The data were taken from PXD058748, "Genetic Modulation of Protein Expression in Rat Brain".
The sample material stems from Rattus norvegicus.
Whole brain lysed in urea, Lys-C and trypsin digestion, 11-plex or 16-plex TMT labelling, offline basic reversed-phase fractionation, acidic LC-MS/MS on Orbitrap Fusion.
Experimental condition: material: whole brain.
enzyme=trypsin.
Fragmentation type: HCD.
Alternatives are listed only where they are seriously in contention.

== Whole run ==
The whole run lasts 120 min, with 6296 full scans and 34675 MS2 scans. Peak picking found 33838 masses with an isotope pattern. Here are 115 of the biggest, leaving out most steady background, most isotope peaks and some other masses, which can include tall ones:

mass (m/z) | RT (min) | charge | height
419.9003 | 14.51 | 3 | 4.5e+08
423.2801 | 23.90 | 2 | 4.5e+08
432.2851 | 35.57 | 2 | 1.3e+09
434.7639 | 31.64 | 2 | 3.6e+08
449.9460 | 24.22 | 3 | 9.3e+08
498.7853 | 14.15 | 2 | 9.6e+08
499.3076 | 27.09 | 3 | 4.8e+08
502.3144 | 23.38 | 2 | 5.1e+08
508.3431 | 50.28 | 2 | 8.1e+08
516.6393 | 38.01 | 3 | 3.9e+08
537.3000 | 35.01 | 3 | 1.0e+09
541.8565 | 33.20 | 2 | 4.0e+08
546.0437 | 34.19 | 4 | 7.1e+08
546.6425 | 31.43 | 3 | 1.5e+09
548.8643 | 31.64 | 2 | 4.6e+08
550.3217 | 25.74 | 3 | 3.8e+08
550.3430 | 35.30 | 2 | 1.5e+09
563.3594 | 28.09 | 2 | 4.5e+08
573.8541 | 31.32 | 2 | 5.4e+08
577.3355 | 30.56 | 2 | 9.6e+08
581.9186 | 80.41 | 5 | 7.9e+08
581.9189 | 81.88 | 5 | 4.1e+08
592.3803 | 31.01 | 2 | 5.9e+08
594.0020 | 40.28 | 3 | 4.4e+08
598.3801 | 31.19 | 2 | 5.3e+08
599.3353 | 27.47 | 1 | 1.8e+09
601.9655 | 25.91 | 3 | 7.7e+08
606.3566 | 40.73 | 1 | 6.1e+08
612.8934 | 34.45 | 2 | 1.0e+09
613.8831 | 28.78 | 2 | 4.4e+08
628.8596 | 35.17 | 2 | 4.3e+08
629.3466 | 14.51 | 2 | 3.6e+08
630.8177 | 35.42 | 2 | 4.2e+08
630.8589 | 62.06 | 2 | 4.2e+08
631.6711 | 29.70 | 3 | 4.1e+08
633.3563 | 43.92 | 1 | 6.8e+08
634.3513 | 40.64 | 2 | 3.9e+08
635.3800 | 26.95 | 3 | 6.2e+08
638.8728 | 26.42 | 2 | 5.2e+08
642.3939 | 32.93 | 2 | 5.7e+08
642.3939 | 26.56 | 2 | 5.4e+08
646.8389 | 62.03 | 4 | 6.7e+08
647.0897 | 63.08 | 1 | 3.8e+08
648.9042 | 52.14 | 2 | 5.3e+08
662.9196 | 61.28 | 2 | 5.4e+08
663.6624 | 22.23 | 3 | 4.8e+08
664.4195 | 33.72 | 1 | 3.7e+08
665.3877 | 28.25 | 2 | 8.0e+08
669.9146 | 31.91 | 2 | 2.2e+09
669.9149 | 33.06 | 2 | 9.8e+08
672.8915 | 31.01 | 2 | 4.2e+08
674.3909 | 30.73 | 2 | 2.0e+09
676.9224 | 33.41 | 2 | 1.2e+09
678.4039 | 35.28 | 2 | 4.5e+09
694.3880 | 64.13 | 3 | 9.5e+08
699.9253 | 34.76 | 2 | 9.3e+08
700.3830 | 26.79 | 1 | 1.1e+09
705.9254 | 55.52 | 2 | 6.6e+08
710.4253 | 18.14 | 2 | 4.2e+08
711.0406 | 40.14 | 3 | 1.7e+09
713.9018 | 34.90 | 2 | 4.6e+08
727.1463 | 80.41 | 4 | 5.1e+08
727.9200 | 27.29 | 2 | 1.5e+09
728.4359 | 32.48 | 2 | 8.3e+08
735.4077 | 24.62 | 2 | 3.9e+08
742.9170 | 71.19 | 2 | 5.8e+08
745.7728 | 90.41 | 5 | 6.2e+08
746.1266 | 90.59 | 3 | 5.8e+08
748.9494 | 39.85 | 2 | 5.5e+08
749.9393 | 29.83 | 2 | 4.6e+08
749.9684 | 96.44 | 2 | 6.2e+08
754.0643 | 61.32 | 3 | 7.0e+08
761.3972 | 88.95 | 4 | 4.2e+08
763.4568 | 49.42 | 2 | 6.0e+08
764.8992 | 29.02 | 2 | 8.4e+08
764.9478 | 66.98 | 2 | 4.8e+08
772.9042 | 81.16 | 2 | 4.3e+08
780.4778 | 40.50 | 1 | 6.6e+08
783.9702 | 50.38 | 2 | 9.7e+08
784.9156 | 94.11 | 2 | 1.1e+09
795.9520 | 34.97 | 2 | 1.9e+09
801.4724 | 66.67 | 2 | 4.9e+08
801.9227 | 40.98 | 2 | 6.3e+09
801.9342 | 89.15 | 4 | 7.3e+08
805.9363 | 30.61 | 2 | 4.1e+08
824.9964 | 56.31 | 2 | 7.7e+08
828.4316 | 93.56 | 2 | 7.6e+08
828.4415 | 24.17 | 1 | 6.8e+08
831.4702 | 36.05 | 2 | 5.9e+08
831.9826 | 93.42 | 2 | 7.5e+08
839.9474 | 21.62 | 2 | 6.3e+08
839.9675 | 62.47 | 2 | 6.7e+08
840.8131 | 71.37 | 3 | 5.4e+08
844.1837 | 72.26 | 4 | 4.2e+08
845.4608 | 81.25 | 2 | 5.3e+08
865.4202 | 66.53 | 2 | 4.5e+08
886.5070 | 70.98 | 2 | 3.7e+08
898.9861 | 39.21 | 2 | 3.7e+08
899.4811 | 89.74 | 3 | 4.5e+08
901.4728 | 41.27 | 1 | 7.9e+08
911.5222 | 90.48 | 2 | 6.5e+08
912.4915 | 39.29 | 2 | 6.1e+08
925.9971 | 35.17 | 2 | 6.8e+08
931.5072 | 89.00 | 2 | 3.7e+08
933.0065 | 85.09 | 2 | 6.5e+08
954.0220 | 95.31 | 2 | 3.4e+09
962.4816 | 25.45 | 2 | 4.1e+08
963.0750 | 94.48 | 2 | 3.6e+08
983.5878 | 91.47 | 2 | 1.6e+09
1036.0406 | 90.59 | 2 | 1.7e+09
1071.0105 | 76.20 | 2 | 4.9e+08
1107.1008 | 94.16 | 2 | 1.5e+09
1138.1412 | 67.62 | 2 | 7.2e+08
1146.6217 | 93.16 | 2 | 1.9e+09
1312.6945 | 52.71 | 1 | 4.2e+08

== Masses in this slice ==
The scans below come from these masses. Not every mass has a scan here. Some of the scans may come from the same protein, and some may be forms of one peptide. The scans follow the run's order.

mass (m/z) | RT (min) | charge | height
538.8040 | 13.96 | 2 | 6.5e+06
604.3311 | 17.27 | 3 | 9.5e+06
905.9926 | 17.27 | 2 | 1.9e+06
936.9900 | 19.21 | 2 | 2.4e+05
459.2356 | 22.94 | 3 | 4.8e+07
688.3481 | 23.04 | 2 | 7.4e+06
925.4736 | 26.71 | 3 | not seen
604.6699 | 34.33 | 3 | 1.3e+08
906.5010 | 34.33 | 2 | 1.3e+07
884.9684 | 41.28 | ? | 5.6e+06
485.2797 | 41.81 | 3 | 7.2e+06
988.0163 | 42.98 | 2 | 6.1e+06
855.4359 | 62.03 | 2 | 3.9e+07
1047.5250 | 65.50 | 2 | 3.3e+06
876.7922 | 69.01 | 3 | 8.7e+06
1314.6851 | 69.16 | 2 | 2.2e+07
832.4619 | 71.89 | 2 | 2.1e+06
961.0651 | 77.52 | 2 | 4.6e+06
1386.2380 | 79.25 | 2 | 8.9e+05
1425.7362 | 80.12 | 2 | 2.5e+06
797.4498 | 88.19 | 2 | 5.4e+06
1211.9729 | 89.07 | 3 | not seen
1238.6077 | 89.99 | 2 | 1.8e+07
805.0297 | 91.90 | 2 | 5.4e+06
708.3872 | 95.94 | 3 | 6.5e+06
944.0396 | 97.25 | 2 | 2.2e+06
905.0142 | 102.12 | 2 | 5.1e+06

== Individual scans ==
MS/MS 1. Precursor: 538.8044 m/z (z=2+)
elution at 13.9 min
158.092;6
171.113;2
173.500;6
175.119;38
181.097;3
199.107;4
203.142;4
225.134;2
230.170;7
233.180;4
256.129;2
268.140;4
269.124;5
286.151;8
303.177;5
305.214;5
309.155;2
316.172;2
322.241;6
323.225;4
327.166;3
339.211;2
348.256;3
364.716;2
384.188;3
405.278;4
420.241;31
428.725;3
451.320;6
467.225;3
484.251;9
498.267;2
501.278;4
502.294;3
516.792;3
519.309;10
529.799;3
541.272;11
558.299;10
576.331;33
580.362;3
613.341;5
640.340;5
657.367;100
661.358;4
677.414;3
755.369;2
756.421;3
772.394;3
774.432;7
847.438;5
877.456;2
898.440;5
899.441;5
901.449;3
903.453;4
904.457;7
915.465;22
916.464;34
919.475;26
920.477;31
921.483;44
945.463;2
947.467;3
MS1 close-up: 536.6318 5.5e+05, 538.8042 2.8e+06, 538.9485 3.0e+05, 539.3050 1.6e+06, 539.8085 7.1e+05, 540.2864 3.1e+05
Proposed peptide: [+304.2071]-DVGPTQR, 0.95
Fragment ions: 158.092 (y1-NH3+); 171.113 (PT-CO internal); 175.119 (y1+); 181.097 (PT-H2O internal); 199.107 (PT internal); 256.129 (GPT internal); 286.151 (y2-NH3+); 303.177 (y2+); 305.214 (cleaved tag); 309.155 (PTQ-H2O internal); 327.166 (PTQ internal); 384.188 (GPTQ internal); 420.241 (b1+); 484.251 (y4-NH3+); 501.278 (y4+); 519.309 (b2+); 529.799 (p-H2O++); 541.272 (y5-NH3+); 558.299 (y5+); 576.331 (b3+); 640.340 (y6-NH3+); 657.367 (y6+); 756.421 (b5-H2O+); 774.432 (b5+)

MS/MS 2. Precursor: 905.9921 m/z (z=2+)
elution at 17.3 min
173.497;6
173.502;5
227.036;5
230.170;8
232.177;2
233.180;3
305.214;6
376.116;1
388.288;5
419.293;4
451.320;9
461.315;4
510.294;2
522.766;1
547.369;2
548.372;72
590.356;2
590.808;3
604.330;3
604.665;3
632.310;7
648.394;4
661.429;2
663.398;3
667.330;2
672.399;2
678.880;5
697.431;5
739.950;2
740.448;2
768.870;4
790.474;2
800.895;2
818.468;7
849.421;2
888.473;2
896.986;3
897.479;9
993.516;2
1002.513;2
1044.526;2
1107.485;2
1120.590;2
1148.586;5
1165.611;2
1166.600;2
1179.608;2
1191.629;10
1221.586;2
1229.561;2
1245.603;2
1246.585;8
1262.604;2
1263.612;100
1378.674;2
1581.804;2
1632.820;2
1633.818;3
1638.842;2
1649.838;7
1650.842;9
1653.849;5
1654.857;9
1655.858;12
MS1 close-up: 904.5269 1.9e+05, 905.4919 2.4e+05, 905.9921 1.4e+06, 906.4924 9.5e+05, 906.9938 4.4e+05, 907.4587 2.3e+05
Proposed peptide: [+304.2071]-REVENSEDPK[+304.2071], 0.99
Fragment ions: 305.214 (cleaved tag); 451.320 (y1+); 461.315 (b1+); 548.372 (y2+); 590.356 (b2+); 632.310 (b8++); 661.429 (a3+); 663.398 (y3+); 667.330 (y9-NH3++); 672.399 (b3-NH3+); 790.474 (a4+); 818.468 (b4+); 896.986 (p-H2O++); 897.479 (p-NH3++); 993.516 (y6+); 1002.513 (b6-NH3+); 1120.590 (a7+); 1148.586 (b7+); 1245.603 (b8-H2O+); 1246.585 (b8-NH3+); 1263.612 (b8+)

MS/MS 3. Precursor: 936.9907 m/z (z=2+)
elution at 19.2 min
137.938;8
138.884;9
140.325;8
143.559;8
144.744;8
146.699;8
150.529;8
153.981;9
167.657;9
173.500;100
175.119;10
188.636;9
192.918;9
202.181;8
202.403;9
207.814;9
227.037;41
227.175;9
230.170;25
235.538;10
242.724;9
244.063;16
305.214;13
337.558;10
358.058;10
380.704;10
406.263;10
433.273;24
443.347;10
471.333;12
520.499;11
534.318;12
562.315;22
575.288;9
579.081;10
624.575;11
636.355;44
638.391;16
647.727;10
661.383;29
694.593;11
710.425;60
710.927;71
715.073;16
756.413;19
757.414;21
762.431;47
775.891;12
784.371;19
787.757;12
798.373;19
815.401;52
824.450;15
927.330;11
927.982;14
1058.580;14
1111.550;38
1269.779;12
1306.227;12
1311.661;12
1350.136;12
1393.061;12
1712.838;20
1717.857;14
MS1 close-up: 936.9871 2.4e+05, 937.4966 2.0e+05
Proposed peptide: [+304.2071]-QEVTPAQPPGSSSQR, 0.90
Fragment ions: 175.119 (y1+); 305.214 (cleaved tag); 433.273 (b1+); 534.318 (a2+); 562.315 (b2+); 661.383 (b3+); 762.431 (b4+); 798.373 (y8-NH3+); 815.401 (y8+); 927.982 (p-H2O++); 1058.580 (b7+); 1111.550 (y11+); 1311.661 (y13+)

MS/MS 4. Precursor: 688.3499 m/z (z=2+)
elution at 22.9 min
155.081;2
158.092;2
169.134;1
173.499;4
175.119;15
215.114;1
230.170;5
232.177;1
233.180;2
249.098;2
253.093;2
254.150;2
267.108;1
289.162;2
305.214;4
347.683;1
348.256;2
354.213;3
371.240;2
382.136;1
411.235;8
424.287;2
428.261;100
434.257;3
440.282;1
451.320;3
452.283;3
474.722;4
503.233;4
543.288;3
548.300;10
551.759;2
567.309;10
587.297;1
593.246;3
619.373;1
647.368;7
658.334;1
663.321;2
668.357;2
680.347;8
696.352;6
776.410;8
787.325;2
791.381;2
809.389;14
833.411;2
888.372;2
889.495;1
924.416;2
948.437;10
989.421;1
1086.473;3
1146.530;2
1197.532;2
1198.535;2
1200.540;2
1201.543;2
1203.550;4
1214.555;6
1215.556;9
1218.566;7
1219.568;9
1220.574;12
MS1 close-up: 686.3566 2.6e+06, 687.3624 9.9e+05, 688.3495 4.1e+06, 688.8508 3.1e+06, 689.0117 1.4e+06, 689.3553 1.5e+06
Proposed peptide: [+304.2071]-FDEHDGPVR, 0.99
Fragment ions: 155.081 (GP internal); 158.092 (y1-NH3+); 175.119 (y1+); 249.098 (EH-H2O internal); 253.093 (HD internal); 254.150 (GPV internal); 267.108 (EH internal); 305.214 (cleaved tag); 354.213 (y3-NH3+); 371.240 (y3+); 382.136 (DEH internal); 411.235 (y4-NH3+); 424.287 (a1+); 428.261 (y4+); 452.283 (b1+); 474.722 (b5++); 503.233 (b6++); 543.288 (y5+); 551.759 (b7++); 567.309 (b2+); 663.321 (y6-NH3+); 668.357 (a3+); 680.347 (y6+); 696.352 (b3+); 791.381 (y7-H2O+); 809.389 (y7+); 833.411 (b4+); 924.416 (y8+); 948.437 (b5+)
Apparently also in the isolation window: [+304.2071]-ENVELSPTTGHC[+57.0215]NSGR (3+), giving 548.300 (b2+); 593.246 (y5+); 647.368 (b3+); 776.410 (b4+); 787.325 (y7+); 888.372 (y8+); 889.495 (b5+); 989.421 (y9+); 1086.473 (y10+)

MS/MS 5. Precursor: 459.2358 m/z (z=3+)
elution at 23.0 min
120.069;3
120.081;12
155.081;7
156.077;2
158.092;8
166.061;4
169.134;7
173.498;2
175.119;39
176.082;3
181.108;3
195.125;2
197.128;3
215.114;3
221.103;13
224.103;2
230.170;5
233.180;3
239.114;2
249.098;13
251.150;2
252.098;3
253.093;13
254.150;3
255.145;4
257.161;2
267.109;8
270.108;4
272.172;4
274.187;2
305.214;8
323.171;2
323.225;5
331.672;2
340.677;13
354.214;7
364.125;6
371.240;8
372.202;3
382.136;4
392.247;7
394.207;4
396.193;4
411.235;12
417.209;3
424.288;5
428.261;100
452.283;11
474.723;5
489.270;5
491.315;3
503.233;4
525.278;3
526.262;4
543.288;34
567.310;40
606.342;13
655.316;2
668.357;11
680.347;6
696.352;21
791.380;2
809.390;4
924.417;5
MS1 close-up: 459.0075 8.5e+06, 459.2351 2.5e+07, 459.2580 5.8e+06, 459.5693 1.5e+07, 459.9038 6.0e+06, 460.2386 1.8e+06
The same neutral mass as scan 4, in a different charge state and at about the same time. The peaks in common include scan 4's b6++, y1+, y3+, y4+, y5+, y6+, y7+ and y8+.
Proposed peptide: [+304.2071]-FDEHDGPVR, 0.99
Fragment ions: 120.081 (Imm-F); 155.081 (GP internal); 158.092 (y1-NH3+); 169.134 (PV-CO internal); 175.119 (y1+); 197.128 (PV internal); 239.114 (EH-CO internal); 249.098 (EH-H2O internal); 253.093 (HD internal); 254.150 (GPV internal); 257.161 (y2-NH3+); 267.109 (EH internal); 270.108 (DGP internal); 274.187 (y2+); 305.214 (cleaved tag); 331.672 (y6-H2O++); 340.677 (y6++); 354.214 (y3-NH3+); 364.125 (DEH-H2O internal); 371.240 (y3+); 382.136 (DEH internal); 396.193 (y7-H2O++); 411.235 (y4-NH3+); 417.209 (b4++); 424.288 (a1+); 428.261 (y4+); 452.283 (b1+); 474.723 (b5++); 503.233 (b6++); 525.278 (y5-H2O+); 526.262 (y5-NH3+); 543.288 (y5+); 567.310 (b2+); 668.357 (a3+); 680.347 (y6+); 696.352 (b3+); 791.380 (y7-H2O+); 809.390 (y7+); 924.417 (y8+)

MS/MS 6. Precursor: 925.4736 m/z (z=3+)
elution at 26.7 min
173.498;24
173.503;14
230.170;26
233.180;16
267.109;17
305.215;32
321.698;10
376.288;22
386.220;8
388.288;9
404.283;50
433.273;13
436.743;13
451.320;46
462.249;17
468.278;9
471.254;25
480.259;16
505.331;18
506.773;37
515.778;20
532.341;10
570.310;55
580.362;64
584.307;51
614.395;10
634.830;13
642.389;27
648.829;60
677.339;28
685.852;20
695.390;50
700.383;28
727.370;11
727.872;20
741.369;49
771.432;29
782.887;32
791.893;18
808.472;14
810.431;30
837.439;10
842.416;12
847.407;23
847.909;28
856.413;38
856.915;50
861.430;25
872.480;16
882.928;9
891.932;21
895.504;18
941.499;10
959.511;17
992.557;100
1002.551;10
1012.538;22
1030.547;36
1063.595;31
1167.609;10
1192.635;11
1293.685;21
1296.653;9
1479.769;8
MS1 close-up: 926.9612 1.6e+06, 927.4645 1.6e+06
Proposed peptide: [+304.2071]-VTHETSAHEGQTEAPSIDEK[+304.2071], 0.99
Fragment ions: 267.109 (HE internal); 305.215 (cleaved tag); 321.698 (b3++); 376.288 (a1+); 386.220 (b4++); 404.283 (b1+); 436.743 (b5++); 451.320 (y1+); 471.254 (b6-H2O++); 480.259 (b6++); 505.331 (b2+); 506.773 (b7-H2O++); 515.778 (b7++); 580.362 (y2+); 584.307 (b8++); 614.395 (a3+); 642.389 (b3+); 648.829 (b9++); 677.339 (b10++); 695.390 (y3+); 741.369 (b11++); 771.432 (b4+); 782.887 (b12-H2O++); 791.893 (b12++); 808.472 (y4+); 847.407 (b13-H2O++); 847.909 (b13-NH3++); 856.413 (b13++); 856.915 (b13++ M+1); 872.480 (b5+); 882.928 (b14-H2O++); 891.932 (b14++); 895.504 (y5+); 941.499 (b6-H2O+); 959.511 (b6+); 992.557 (y6+); 1002.551 (a7+); 1012.538 (b7-H2O+); 1030.547 (b7+); 1063.595 (y7+); 1167.609 (b8+); 1192.635 (y8+); 1293.685 (y9+); 1296.653 (b9+)

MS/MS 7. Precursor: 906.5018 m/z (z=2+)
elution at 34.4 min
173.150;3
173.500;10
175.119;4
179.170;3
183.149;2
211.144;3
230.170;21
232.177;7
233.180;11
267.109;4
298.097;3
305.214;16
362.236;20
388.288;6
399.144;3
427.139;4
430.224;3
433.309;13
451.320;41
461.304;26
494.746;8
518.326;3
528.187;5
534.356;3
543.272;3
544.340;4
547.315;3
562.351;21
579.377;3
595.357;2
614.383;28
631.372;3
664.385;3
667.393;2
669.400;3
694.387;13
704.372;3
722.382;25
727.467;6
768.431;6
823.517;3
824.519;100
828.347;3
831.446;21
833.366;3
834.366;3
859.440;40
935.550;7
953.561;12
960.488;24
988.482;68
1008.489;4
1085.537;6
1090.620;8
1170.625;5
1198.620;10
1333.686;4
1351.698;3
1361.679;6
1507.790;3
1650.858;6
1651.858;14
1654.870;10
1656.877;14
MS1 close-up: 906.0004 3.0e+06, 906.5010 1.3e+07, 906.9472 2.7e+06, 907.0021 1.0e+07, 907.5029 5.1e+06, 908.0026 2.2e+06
Proposed peptide: [+304.2071]-GVTC[+57.0215]HEPLYK[+304.2071], 0.99
Fragment ions: 183.149 (PL-CO internal); 211.144 (PL internal); 267.109 (HE internal); 298.097 (C[+57.0215]H internal); 305.214 (cleaved tag); 362.236 (b1+); 399.144 (TC[+57.0215]H internal); 427.139 (C[+57.0215]HE internal); 430.224 (b5++); 433.309 (a2+); 451.320 (y1+); 461.304 (b2+); 494.746 (b6++); 528.187 (TC[+57.0215]HE internal); 534.356 (a3+); 543.272 (b7++); 544.340 (b3-H2O+); 562.351 (b3+); 614.383 (y2+); 694.387 (a4+); 704.372 (b4-H2O+); 722.382 (b4+); 727.467 (y3+); 824.519 (y4+); 831.446 (a5+); 859.440 (b5+); 935.550 (y5-H2O+); 953.561 (y5+); 960.488 (a6+); 988.482 (b6+); 1085.537 (b7+); 1090.620 (y6+); 1170.625 (a8+); 1198.620 (b8+); 1333.686 (y8-H2O+); 1351.698 (y8+); 1361.679 (b9+)

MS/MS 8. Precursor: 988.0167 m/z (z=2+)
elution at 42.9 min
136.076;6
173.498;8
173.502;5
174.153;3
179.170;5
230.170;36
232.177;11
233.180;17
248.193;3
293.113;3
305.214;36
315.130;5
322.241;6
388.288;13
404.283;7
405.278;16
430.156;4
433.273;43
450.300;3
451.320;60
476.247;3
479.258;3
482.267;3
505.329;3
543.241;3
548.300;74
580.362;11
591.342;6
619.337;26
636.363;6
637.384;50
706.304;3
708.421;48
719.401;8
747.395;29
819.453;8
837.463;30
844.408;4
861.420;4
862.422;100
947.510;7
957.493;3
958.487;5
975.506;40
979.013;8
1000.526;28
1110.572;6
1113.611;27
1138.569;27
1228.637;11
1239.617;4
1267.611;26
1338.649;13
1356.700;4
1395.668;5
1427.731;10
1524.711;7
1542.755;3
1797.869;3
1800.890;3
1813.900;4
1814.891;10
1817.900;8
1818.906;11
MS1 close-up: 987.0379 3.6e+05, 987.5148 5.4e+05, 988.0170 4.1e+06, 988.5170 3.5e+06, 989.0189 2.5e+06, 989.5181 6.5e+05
Proposed peptide: [+304.2071]-QDAQDLYEAGEK[+304.2071], 0.99
Fragment ions: 136.076 (Imm-Y); 293.113 (YE internal); 305.214 (cleaved tag); 315.130 (DAQ internal); 405.278 (a1+); 430.156 (DAQD internal); 433.273 (b1+); 451.320 (y1+); 548.300 (b2+); 580.362 (y2+); 591.342 (a3+); 619.337 (b3+); 637.384 (y3+); 708.421 (y4+); 719.401 (a4+); 747.395 (b4+); 819.453 (y5-H2O+); 837.463 (y5+); 844.408 (b5-H2O+); 862.422 (b5+); 947.510 (a6+); 957.493 (b6-H2O+); 958.487 (b6-NH3+); 975.506 (b6+); 979.013 (p-H2O++); 1000.526 (y6+); 1110.572 (a7+); 1113.611 (y7+); 1138.569 (b7+); 1228.637 (y8+); 1239.617 (a8+); 1267.611 (b8+); 1338.649 (b9+); 1356.700 (y9+); 1395.668 (b10+); 1427.731 (y10+); 1524.711 (b11+); 1542.755 (y11+)

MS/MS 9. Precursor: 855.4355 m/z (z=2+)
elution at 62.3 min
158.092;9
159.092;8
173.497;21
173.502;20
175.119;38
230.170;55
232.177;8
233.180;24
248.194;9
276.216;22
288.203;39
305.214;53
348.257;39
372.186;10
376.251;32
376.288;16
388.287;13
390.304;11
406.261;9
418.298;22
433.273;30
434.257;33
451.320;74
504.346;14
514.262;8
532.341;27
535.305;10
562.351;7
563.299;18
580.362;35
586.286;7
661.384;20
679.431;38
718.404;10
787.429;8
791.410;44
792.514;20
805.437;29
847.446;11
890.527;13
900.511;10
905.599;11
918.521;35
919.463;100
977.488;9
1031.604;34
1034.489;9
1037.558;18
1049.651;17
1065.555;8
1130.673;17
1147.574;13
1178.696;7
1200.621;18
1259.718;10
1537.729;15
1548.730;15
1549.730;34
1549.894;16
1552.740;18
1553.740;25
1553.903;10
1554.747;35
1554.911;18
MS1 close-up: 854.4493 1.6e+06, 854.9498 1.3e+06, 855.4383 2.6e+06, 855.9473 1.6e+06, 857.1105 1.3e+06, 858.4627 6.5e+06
Proposed peptide: [+304.2071]-EEIDWTTNELR, 0.99
Fragment ions: 158.092 (y1-NH3+); 159.092 (Imm-W); 175.119 (y1+); 288.203 (y2+); 305.214 (cleaved tag); 406.261 (a1+); 434.257 (b1+); 514.262 (y4-NH3+); 535.305 (a2+); 563.299 (b2+); 791.410 (b4+); 919.463 (y7+); 977.488 (b5+); 1034.489 (y8+); 1147.574 (y9+)

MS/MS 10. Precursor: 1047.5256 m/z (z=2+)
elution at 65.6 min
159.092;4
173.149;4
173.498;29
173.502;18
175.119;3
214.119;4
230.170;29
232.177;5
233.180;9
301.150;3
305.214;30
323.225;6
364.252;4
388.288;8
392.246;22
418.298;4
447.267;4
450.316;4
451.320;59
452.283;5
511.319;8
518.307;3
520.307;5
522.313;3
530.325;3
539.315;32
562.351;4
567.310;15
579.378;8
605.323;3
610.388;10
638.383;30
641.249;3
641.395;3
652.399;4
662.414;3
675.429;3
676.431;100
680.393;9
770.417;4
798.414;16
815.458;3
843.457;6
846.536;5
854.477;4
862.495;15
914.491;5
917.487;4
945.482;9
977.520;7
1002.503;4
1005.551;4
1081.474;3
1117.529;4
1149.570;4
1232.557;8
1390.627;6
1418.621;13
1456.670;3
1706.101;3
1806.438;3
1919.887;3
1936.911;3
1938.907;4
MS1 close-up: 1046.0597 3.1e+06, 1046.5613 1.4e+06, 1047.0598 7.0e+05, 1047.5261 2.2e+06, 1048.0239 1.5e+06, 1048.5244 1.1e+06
Proposed peptide: [+304.2071]-SFVC[+57.0215]FGDDGEPQK[+304.2071], 0.99
Fragment ions: 305.214 (cleaved tag); 364.252 (a1+); 392.246 (b1+); 451.320 (y1+); 511.319 (a2+); 539.315 (b2+); 562.351 (y2-NH3+); 579.378 (y2+); 610.388 (a3+); 638.383 (b3+); 676.431 (y3+); 770.417 (a4+); 798.414 (b4+); 862.495 (y5+); 917.487 (a5+); 945.482 (b5+); 977.520 (y6+); 1002.503 (b6+); 1117.529 (b7+); 1149.570 (y8+); 1232.557 (b8+); 1390.627 (a10+); 1418.621 (b10+); 1456.670 (y10+)

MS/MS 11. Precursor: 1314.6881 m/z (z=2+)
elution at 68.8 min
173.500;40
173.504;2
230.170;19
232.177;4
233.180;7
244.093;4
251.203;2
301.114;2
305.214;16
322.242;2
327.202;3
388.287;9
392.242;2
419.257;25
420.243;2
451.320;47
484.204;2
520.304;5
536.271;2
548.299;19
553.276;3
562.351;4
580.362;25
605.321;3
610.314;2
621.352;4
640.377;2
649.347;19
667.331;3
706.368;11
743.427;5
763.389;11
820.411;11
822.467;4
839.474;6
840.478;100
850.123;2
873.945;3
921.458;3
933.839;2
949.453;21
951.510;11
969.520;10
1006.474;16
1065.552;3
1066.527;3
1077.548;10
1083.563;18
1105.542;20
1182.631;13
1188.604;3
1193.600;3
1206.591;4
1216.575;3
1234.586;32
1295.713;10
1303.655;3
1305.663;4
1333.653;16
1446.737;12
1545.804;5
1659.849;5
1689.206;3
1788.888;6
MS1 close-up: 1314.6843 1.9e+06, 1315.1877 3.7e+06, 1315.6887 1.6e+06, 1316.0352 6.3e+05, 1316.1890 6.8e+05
Proposed peptide: [+304.2071]-NETGGGEGVEVLVNEPYEK[+304.2071], 0.99
Fragment ions: 244.093 (NE internal); 301.114 (GGGE internal); 305.214 (cleaved tag); 327.202 (LVN internal); 419.257 (b1+); 451.320 (y1+); 520.304 (a2+); 548.299 (b2+); 562.351 (y2-H2O+); 580.362 (y2+); 621.352 (a3+); 649.347 (b3+); 706.368 (b4+); 743.427 (y3+); 763.389 (b5+); 820.411 (b6+); 822.467 (y4-H2O+); 840.478 (y4+); 921.458 (a7+); 949.453 (b7+); 951.510 (y5-H2O+); 969.520 (y5+); 1006.474 (b8+); 1065.552 (y6-H2O+); 1066.527 (y6-NH3+); 1077.548 (a9+); 1083.563 (y6+); 1105.542 (b9+); 1182.631 (y7+); 1206.591 (a10+); 1216.575 (b10-H2O+); 1234.586 (b10+); 1295.713 (y8+); 1305.663 (a11+); 1333.653 (b11+); 1446.737 (b12+); 1545.804 (b13+); 1659.849 (b14+); 1788.888 (b15+)

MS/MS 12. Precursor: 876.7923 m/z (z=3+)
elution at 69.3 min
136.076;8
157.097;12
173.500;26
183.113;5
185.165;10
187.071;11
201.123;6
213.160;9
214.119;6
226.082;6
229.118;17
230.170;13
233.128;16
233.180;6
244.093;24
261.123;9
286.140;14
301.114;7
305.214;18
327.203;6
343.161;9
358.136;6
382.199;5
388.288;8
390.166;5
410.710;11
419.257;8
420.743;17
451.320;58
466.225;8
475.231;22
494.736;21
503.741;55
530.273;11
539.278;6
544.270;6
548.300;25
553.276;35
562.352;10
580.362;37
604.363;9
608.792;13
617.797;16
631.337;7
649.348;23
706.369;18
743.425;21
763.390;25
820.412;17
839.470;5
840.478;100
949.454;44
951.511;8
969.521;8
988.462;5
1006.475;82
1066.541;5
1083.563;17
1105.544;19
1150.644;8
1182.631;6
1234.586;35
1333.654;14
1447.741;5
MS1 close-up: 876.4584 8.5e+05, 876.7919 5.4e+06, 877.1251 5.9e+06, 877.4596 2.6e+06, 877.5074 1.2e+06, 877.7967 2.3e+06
The same neutral mass as scan 11, at another charge. Shared peaks include that scan's b11+, y1+, y2+, y3+, y4+, y5+, y6+ and y7+.
Proposed peptide: [+304.2071]-NETGGGEGVEVLVNEPYEK[+304.2071], 0.99
Fragment ions: 136.076 (Imm-Y); 157.097 (GV internal); 185.165 (VL-CO internal); 187.071 (GE internal); 201.123 (VE-CO internal); 213.160 (VL internal); 214.119 (VN internal); 226.082 (NE-H2O internal); 229.118 (VE internal); 233.128 (PY-CO internal); 244.093 (NE internal); 261.123 (PY internal); 286.140 (EGV internal); 301.114 (GGGE internal); 305.214 (cleaved tag); 327.203 (LVN internal); 343.161 (VNE internal); 390.166 (EPY internal); 419.257 (b1+); 420.743 (y4++); 451.320 (y1+); 548.300 (b2+); 562.352 (y2-H2O+); 580.362 (y2+); 631.337 (b3-H2O+); 649.348 (b3+); 706.369 (b4+); 743.425 (y3+); 763.390 (b5+); 820.412 (b6+); 840.478 (y4+); 949.454 (b7+); 951.511 (y5-H2O+); 969.521 (y5+); 988.462 (b8-H2O+); 1006.475 (b8+); 1066.541 (y6-NH3+); 1083.563 (y6+); 1105.544 (b9+); 1182.631 (y7+); 1234.586 (b10+); 1333.654 (b11+)

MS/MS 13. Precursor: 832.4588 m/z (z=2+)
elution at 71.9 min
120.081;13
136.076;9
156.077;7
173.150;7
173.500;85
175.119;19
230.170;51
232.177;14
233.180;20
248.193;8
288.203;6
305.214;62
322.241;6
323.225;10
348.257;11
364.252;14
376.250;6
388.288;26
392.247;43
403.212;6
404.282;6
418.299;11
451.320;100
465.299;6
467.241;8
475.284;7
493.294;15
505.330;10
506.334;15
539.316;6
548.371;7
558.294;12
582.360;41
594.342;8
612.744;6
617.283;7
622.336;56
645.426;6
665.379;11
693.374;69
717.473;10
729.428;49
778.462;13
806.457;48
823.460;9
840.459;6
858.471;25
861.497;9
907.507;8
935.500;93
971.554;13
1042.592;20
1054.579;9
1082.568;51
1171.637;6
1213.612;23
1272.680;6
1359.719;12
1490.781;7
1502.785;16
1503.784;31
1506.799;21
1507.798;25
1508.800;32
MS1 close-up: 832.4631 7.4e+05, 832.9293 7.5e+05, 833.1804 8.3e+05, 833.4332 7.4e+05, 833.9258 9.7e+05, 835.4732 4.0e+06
Proposed peptide: [+304.2071]-STEALEFMK[+304.2071], 0.90
Fragment ions: 120.081 (Imm-F); 305.214 (cleaved tag); 364.252 (a1+); 392.247 (b1+); 451.320 (y1+); 465.299 (a2+); 475.284 (b2-H2O+); 493.294 (b2+); 582.360 (y2+); 594.342 (a3+); 622.336 (b3+); 665.379 (a4+); 693.374 (b4+); 729.428 (y3+); 778.462 (a5+); 806.457 (b5+); 823.460 (p-H2O++); 840.459 (y4-H2O+); 858.471 (y4+); 907.507 (a6+); 935.500 (b6+); 971.554 (y5+); 1042.592 (y6+); 1054.579 (a7+); 1082.568 (b7+); 1171.637 (y7+); 1213.612 (b8+); 1272.680 (y8+)

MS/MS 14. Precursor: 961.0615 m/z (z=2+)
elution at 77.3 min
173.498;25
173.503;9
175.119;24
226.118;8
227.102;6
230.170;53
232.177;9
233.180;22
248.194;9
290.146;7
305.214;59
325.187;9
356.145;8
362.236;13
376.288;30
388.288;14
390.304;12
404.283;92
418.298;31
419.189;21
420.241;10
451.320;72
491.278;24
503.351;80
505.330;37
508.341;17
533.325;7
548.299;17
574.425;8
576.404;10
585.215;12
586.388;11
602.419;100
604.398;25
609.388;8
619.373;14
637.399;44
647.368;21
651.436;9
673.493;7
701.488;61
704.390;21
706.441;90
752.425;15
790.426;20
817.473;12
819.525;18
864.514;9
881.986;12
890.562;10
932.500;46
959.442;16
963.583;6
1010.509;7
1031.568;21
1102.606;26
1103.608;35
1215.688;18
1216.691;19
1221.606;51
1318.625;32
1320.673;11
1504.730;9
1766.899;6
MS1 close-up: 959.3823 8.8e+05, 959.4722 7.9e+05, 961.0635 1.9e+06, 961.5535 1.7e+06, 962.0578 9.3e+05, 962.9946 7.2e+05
Proposed peptide: [+304.2071]-GEGVGIDVALPTGK[+304.2071], 0.99
Fragment ions: 305.214 (cleaved tag); 362.236 (b1+); 451.320 (y1+); 491.278 (b2+); 508.341 (y2+); 548.299 (b3+); 609.388 (y3+); 619.373 (a4+); 647.368 (b4+); 704.390 (b5+); 706.441 (y4+); 817.473 (b6+); 819.525 (y5+); 890.562 (y6+); 932.500 (b7+); 1031.568 (b8+); 1102.606 (b9+); 1103.608 (b9+ M+1); 1215.688 (b10+); 1216.691 (b10+ M+1)

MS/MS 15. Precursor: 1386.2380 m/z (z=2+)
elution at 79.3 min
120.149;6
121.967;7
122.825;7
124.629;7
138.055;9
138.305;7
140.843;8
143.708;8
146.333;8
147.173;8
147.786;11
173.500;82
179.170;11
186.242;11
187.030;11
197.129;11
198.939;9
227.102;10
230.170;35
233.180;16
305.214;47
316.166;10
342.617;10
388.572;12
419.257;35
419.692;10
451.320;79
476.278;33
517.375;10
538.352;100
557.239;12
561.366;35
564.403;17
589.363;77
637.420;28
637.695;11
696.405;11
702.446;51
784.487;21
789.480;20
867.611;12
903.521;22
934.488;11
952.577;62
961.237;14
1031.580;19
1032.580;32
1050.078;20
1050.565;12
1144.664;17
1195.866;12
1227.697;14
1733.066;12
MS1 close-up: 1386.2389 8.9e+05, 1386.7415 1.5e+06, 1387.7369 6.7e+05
Proposed peptide: [+304.2071]-NGLLSNQLQSSEDEPAFVSK[+304.2071], 0.99
Fragment ions: 227.102 (EP internal); 305.214 (cleaved tag); 316.166 (PAF internal); 419.257 (b1+); 451.320 (y1+); 476.278 (b2+); 538.352 (y2+); 561.366 (a3+); 589.363 (b3+); 637.420 (y3+); 702.446 (b4+); 784.487 (y4+); 789.480 (b5+); 903.521 (b6+); 952.577 (y6+); 1031.580 (b7+); 1144.664 (b8+)

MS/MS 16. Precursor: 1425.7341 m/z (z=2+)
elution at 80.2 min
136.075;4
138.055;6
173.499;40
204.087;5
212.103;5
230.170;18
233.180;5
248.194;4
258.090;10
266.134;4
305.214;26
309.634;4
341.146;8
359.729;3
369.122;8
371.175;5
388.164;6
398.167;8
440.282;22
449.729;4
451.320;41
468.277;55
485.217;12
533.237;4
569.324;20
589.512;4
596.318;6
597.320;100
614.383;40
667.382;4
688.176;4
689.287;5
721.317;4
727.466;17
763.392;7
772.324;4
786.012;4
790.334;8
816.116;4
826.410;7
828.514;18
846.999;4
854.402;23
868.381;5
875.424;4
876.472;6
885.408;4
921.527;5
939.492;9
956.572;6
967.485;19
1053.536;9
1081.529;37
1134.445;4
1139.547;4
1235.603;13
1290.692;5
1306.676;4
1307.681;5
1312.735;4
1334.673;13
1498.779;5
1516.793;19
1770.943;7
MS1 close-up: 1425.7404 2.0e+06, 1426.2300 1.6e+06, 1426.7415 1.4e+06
Proposed peptide: [+304.2071]-YEPC[+57.0215]LNPGVPENGYQTLYK[+304.2071], 0.99
Fragment ions: 136.075 (Imm-Y); 212.103 (NP internal); 258.090 (PC[+57.0215] internal); 305.214 (cleaved tag); 341.146 (PEN internal); 371.175 (PC[+57.0215]L internal); 388.164 (C[+57.0215]LN internal); 398.167 (PENG internal); 440.282 (a1+); 451.320 (y1+); 468.277 (b1+); 485.217 (PC[+57.0215]LN internal); 569.324 (a2+); 597.320 (b2+); 614.383 (y2+); 689.287 (PENGYQ internal); 727.466 (y3+); 826.410 (a4+); 828.514 (y4+); 854.402 (b4+); 876.472 (y13-H2O++); 939.492 (a5+); 956.572 (y5+); 967.485 (b5+); 1053.536 (a6+); 1081.529 (b6+); 1235.603 (b8+); 1290.692 (y8+); 1306.676 (a9+); 1307.681 (a9+ M+1); 1334.673 (b9+); 1498.779 (y10-H2O+); 1516.793 (y10+)

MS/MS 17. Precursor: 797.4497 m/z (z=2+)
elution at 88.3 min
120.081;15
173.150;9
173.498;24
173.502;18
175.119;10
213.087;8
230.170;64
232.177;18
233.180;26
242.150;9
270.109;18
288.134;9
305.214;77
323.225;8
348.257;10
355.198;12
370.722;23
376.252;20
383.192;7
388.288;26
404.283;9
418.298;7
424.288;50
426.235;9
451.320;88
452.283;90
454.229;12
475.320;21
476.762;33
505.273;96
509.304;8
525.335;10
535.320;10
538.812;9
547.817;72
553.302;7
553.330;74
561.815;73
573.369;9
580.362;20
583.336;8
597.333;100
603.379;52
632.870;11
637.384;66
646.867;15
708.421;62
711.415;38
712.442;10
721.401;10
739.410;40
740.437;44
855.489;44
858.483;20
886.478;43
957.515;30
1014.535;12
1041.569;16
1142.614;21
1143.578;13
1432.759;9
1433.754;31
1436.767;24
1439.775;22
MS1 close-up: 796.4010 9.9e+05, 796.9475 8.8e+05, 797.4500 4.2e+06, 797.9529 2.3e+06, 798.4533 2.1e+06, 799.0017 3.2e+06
Proposed peptide: [+304.2071]-FTWFAGEK[+304.2071], 0.99
Fragment ions: 120.081 (Imm-F); 288.134 (TW internal); 305.214 (cleaved tag); 424.288 (a1+); 451.320 (y1+); 452.283 (b1+); 525.335 (a2+); 535.320 (b2-H2O+); 553.330 (b2+); 580.362 (y2+); 637.384 (y3+); 708.421 (y4+); 711.415 (a3+); 721.401 (b3-H2O+); 739.410 (b3+); 855.489 (y5+); 858.483 (a4+); 886.478 (b4+); 957.515 (b5+); 1014.535 (b6+); 1041.569 (y6+); 1142.614 (y7+); 1143.578 (b7+)

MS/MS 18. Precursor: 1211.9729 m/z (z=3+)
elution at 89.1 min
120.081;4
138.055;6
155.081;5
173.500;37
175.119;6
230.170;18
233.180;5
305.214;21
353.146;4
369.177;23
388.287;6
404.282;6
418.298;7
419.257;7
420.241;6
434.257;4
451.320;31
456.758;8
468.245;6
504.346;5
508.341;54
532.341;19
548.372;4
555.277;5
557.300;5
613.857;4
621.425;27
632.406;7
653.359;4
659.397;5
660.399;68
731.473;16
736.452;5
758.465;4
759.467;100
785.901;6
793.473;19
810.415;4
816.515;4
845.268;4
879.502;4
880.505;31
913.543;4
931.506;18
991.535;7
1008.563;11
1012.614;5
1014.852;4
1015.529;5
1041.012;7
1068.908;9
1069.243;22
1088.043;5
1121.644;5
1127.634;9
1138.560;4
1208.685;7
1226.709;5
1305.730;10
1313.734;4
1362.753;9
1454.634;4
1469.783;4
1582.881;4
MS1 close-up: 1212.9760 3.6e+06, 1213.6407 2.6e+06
Proposed peptide: [+304.2071]-GGIQVPGVDVSSSLGGGSVEGQGPSLQSGDIGK[+304.2071], 0.99
Fragment ions: 155.081 (PG internal); 305.214 (cleaved tag); 369.177 (PGVD internal); 419.257 (b2+); 451.320 (y1+); 468.245 (PGVDV internal); 504.346 (a3+); 508.341 (y2+); 532.341 (b3+); 555.277 (PGVDVS internal); 621.425 (y3+); 632.406 (a4+); 660.399 (b4+); 731.473 (a5+); 736.452 (y4+); 759.467 (b5+); 793.473 (y5+); 880.505 (y6+); 913.543 (b7+); 991.535 (y7-NH3+); 1008.563 (y7+); 1012.614 (b8+); 1121.644 (y8+); 1127.634 (b9+); 1208.685 (y9+); 1226.709 (b10+); 1305.730 (y10+); 1313.734 (b11+); 1362.753 (y11+); 1469.783 (b13-H2O+); 1582.881 (b14-H2O+)

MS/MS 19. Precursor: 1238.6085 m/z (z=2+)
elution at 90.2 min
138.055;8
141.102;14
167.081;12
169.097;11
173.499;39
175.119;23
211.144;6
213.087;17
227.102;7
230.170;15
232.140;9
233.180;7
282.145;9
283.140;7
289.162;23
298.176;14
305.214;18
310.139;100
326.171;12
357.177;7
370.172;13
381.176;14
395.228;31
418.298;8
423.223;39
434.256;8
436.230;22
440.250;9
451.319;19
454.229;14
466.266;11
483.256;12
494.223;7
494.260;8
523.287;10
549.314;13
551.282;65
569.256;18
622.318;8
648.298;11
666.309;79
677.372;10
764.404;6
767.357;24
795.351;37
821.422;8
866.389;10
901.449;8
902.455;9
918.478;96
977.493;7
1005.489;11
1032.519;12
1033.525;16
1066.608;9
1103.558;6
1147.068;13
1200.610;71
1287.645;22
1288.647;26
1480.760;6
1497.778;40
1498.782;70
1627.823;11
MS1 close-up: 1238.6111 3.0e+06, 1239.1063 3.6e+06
Proposed peptide: [+42.0106]-AAPPDLQDEPLSPANPGSQLFGGR, 0.99
Fragment ions: 167.081 (b2-H2O+); 175.119 (y1+); 232.140 (y2+); 282.145 (b3+); 283.140 (PAN internal); 289.162 (y3+); 298.176 (PLS internal); 310.139 (PPD internal); 326.171 (PDL internal); 357.177 (DLQ internal); 370.172 (SPAN internal); 381.176 (APPD internal); 395.228 (PLSP internal); 423.223 (PPDL internal); 436.230 (y4+); 454.229 (PDLQ internal); 466.266 (PLSPA internal); 483.256 (PGSQL internal); 494.223 (b5+); 549.314 (y5+); 551.282 (PPDLQ internal); 569.256 (PDLQD internal); 666.309 (PPDLQD internal); 677.372 (y6+); 764.404 (y7+); 821.422 (y8+); 901.449 (y9-NH3+); 918.478 (y9+); 1032.519 (y10+); 1103.558 (y11+); 1200.610 (y12+); 1287.645 (y13+); 1288.647 (y13+ M+1); 1480.760 (y15-NH3+); 1497.778 (y15+); 1498.782 (y15+ M+1)

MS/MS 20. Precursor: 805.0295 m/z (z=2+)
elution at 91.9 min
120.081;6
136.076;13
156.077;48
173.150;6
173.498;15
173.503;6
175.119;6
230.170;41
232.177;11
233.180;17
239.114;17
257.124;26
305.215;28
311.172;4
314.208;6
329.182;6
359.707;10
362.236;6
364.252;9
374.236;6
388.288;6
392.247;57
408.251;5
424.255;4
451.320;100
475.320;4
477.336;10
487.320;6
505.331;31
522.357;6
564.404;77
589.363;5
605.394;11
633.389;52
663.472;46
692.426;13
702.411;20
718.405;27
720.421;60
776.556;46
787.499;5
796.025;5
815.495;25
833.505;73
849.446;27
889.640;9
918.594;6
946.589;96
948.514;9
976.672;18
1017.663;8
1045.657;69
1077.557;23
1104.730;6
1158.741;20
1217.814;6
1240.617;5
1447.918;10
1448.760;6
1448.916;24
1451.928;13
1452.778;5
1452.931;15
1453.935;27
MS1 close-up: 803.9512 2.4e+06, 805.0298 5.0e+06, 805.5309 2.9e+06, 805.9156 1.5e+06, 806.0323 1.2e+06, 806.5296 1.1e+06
Proposed peptide: [+304.2071]-SLQSILVIK[+304.2071], 0.99
Fragment ions: 305.215 (cleaved tag); 311.172 (LQS-H2O internal); 314.208 (SIL internal); 329.182 (LQS internal); 364.252 (a1+); 392.247 (b1+); 451.320 (y1+); 477.336 (a2+); 487.320 (b2-H2O+); 505.331 (b2+); 564.404 (y2+); 605.394 (a3+); 633.389 (b3+); 663.472 (y3+); 692.426 (a4+); 702.411 (b4-H2O+); 720.421 (b4+); 776.556 (y4+); 796.025 (p-H2O++); 815.495 (b5-H2O+); 833.505 (b5+); 889.640 (y5+); 918.594 (a6+); 946.589 (b6+); 976.672 (y6+); 1017.663 (a7+); 1045.657 (b7+); 1104.730 (y7+); 1158.741 (b8+); 1217.814 (y8+)

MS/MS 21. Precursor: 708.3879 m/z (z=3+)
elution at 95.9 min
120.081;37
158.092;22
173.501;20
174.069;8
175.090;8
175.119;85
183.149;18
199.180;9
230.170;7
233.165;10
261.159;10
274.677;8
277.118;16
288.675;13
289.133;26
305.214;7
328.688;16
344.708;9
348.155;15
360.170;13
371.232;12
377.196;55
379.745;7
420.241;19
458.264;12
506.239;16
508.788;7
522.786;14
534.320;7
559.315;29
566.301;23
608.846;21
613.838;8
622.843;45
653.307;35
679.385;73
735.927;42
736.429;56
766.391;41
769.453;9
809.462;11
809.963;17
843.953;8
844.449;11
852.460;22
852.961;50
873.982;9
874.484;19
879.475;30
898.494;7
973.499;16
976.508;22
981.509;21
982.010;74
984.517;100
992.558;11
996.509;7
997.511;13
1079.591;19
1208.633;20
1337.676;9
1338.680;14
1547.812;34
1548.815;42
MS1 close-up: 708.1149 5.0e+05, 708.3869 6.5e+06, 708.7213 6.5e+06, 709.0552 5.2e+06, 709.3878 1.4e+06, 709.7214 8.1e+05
Proposed peptide: [+304.2071]-DRPIEESLLLFEAMR, 0.99
Fragment ions: 120.081 (Imm-F); 158.092 (y1-NH3+); 175.119 (y1+); 233.165 (LF-CO internal); 261.159 (LF internal); 277.118 (FE internal); 288.675 (b2++); 289.133 (y2-NH3+); 305.214 (cleaved tag); 328.688 (b3-NH3++); 348.155 (FEA internal); 360.170 (y3-NH3+); 377.196 (y3+); 420.241 (b1+); 458.264 (b5++); 506.239 (y4+); 522.786 (b6++); 559.315 (b2-NH3+); 566.301 (b7++); 613.838 (b8-H2O++); 622.843 (b8++); 653.307 (y5+); 679.385 (b9++); 735.927 (b10++); 736.429 (b10++ M+1); 766.391 (y6+); 769.453 (b4-NH3+); 809.462 (b11++); 809.963 (b11++ M+1); 843.953 (y14-NH3++); 844.449 (y14-NH3++ M+1); 852.460 (y14++); 873.982 (b12++); 874.484 (b12++ M+1); 879.475 (y7+); 898.494 (b5-NH3+); 992.558 (y8+); 1079.591 (y9+); 1208.633 (y10+); 1337.676 (y11+); 1338.680 (y11+ M+1); 1547.812 (y13+); 1548.815 (y13+ M+1)

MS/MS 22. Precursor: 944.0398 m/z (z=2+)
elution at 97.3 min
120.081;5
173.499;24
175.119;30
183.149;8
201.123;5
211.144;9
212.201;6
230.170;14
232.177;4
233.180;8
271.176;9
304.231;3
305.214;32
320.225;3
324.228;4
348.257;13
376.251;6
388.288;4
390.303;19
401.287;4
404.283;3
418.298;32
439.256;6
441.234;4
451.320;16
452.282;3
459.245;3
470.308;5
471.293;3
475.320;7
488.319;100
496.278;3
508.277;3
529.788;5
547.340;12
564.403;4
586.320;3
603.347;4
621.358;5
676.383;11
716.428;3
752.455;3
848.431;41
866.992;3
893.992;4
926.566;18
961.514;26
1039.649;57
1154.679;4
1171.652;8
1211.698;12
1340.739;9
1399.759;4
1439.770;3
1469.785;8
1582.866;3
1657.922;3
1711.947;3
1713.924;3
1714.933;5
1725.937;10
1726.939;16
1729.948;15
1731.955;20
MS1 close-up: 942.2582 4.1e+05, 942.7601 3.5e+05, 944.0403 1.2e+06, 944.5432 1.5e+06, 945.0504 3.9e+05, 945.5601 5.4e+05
Proposed peptide: [+304.2071]-IEEGDLPLIDSLIR, 0.99
Fragment ions: 175.119 (y1+); 183.149 (LP-CO internal); 201.123 (SL internal); 211.144 (LP internal); 271.176 (y2-NH3+); 305.214 (cleaved tag); 324.228 (LPL internal); 390.303 (a1+); 401.287 (y3+); 418.298 (b1+); 439.256 (DLPL internal); 470.308 (y4-H2O+); 471.293 (y4-NH3+); 488.319 (y4+); 547.340 (b2+); 586.320 (y5-NH3+); 603.347 (y5+); 676.383 (b3+); 716.428 (y6+); 848.431 (b5+); 926.566 (y8+); 961.514 (b6+); 1039.649 (y9+); 1154.679 (y10+); 1171.652 (b8+); 1211.698 (y11+); 1340.739 (y12+); 1399.759 (b10+); 1469.785 (y13+)

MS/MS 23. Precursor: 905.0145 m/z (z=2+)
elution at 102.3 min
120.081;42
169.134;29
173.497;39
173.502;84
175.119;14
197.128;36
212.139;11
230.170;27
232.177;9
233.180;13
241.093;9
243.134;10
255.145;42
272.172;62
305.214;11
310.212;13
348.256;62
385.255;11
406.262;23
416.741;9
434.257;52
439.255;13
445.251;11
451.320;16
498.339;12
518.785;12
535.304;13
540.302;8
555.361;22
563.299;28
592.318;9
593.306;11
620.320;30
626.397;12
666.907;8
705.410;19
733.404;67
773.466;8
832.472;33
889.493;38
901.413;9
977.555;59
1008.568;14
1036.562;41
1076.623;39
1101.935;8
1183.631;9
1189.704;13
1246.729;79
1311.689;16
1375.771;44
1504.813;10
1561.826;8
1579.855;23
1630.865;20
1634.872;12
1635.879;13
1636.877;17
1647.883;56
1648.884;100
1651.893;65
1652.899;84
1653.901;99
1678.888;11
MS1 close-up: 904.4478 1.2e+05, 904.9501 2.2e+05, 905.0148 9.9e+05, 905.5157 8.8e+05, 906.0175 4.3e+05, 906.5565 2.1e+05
Proposed peptide: [+304.2071]-EEGIVGFFAGLIPR, 0.99
Fragment ions: 120.081 (Imm-F); 175.119 (y1+); 255.145 (y2-NH3+); 272.172 (y2+); 305.214 (cleaved tag); 385.255 (y3+); 406.262 (a1+); 434.257 (b1+); 498.339 (y4+); 535.304 (a2+); 555.361 (y5+); 563.299 (b2+); 620.320 (b3+); 626.397 (y6+); 705.410 (a4+); 733.404 (b4+); 773.466 (y7+); 832.472 (b5+); 889.493 (b6+); 977.555 (y9+); 1008.568 (a7+); 1036.562 (b7+); 1076.623 (y10+); 1183.631 (b8+); 1189.704 (y11+); 1246.729 (y12+); 1311.689 (b10+); 1375.771 (y13+)

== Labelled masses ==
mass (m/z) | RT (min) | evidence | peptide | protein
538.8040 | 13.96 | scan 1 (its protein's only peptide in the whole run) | [+304.2071]-DVGPTQR | Dock1 (rests on one peptide)
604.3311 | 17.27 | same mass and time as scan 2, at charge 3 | [+304.2071]-REVENSEDPK[+304.2071] | Vcl
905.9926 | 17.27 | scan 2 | [+304.2071]-REVENSEDPK[+304.2071] | Vcl
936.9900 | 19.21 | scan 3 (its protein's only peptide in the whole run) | [+304.2071]-QEVTPAQPPGSSSQR | Ccdc137 (rests on one peptide)
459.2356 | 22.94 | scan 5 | [+304.2071]-FDEHDGPVR | Copa
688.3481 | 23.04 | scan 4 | [+304.2071]-FDEHDGPVR | Copa
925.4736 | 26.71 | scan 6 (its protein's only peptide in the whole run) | [+304.2071]-VTHETSAHEGQTEAPSIDEK[+304.2071] | Uchl3 (rests on one peptide)
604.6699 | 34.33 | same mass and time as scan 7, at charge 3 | [+304.2071]-GVTC[+57.0215]HEPLYK[+304.2071] | Cntnap1
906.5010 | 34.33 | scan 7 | [+304.2071]-GVTC[+57.0215]HEPLYK[+304.2071] | Cntnap1
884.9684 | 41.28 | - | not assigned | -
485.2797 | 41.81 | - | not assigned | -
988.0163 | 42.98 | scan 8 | [+304.2071]-QDAQDLYEAGEK[+304.2071] | Anxa4
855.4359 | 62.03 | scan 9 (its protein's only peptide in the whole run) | [+304.2071]-EEIDWTTNELR | Stx6 (rests on one peptide)
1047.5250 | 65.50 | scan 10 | [+304.2071]-SFVC[+57.0215]FGDDGEPQK[+304.2071] | Camsap2
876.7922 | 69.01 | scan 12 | [+304.2071]-NETGGGEGVEVLVNEPYEK[+304.2071] | Pitpna
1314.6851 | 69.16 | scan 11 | [+304.2071]-NETGGGEGVEVLVNEPYEK[+304.2071] | Pitpna
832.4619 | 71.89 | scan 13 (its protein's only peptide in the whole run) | [+304.2071]-STEALEFMK[+304.2071] | Bsdc1 (rests on one peptide)
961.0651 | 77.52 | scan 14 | [+304.2071]-GEGVGIDVALPTGK[+304.2071] | Ahnak
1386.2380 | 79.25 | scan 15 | [+304.2071]-NGLLSNQLQSSEDEPAFVSK[+304.2071] | Kcnd2
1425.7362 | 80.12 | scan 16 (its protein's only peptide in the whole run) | [+304.2071]-YEPC[+57.0215]LNPGVPENGYQTLYK[+304.2071] | Sez6l2 (rests on one peptide)
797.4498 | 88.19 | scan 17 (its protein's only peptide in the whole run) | [+304.2071]-FTWFAGEK[+304.2071] | Gstm5 (rests on one peptide)
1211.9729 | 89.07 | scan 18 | [+304.2071]-GGIQVPGVDVSSSLGGGSVEGQGPSLQSGDIGK[+304.2071] | Ahnak
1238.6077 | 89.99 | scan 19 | [+42.0106]-AAPPDLQDEPLSPANPGSQLFGGR | Rtn1
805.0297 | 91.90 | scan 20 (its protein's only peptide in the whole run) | [+304.2071]-SLQSILVIK[+304.2071] | Ranbp6 (rests on one peptide)
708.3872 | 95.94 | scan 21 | [+304.2071]-DRPIEESLLLFEAMR | Qars1
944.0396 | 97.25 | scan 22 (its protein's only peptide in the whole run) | [+304.2071]-IEEGDLPLIDSLIR | Saal1 (rests on one peptide)
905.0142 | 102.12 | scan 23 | [+304.2071]-EEGIVGFFAGLIPR | Mtch2

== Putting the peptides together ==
- Scans 14 and 18: 2 peptides of AHNAK nucleoprotein (Ahnak, A0ABK0LFP9). These scans cover residues 308-340 and 483-496 of its 5678 residues.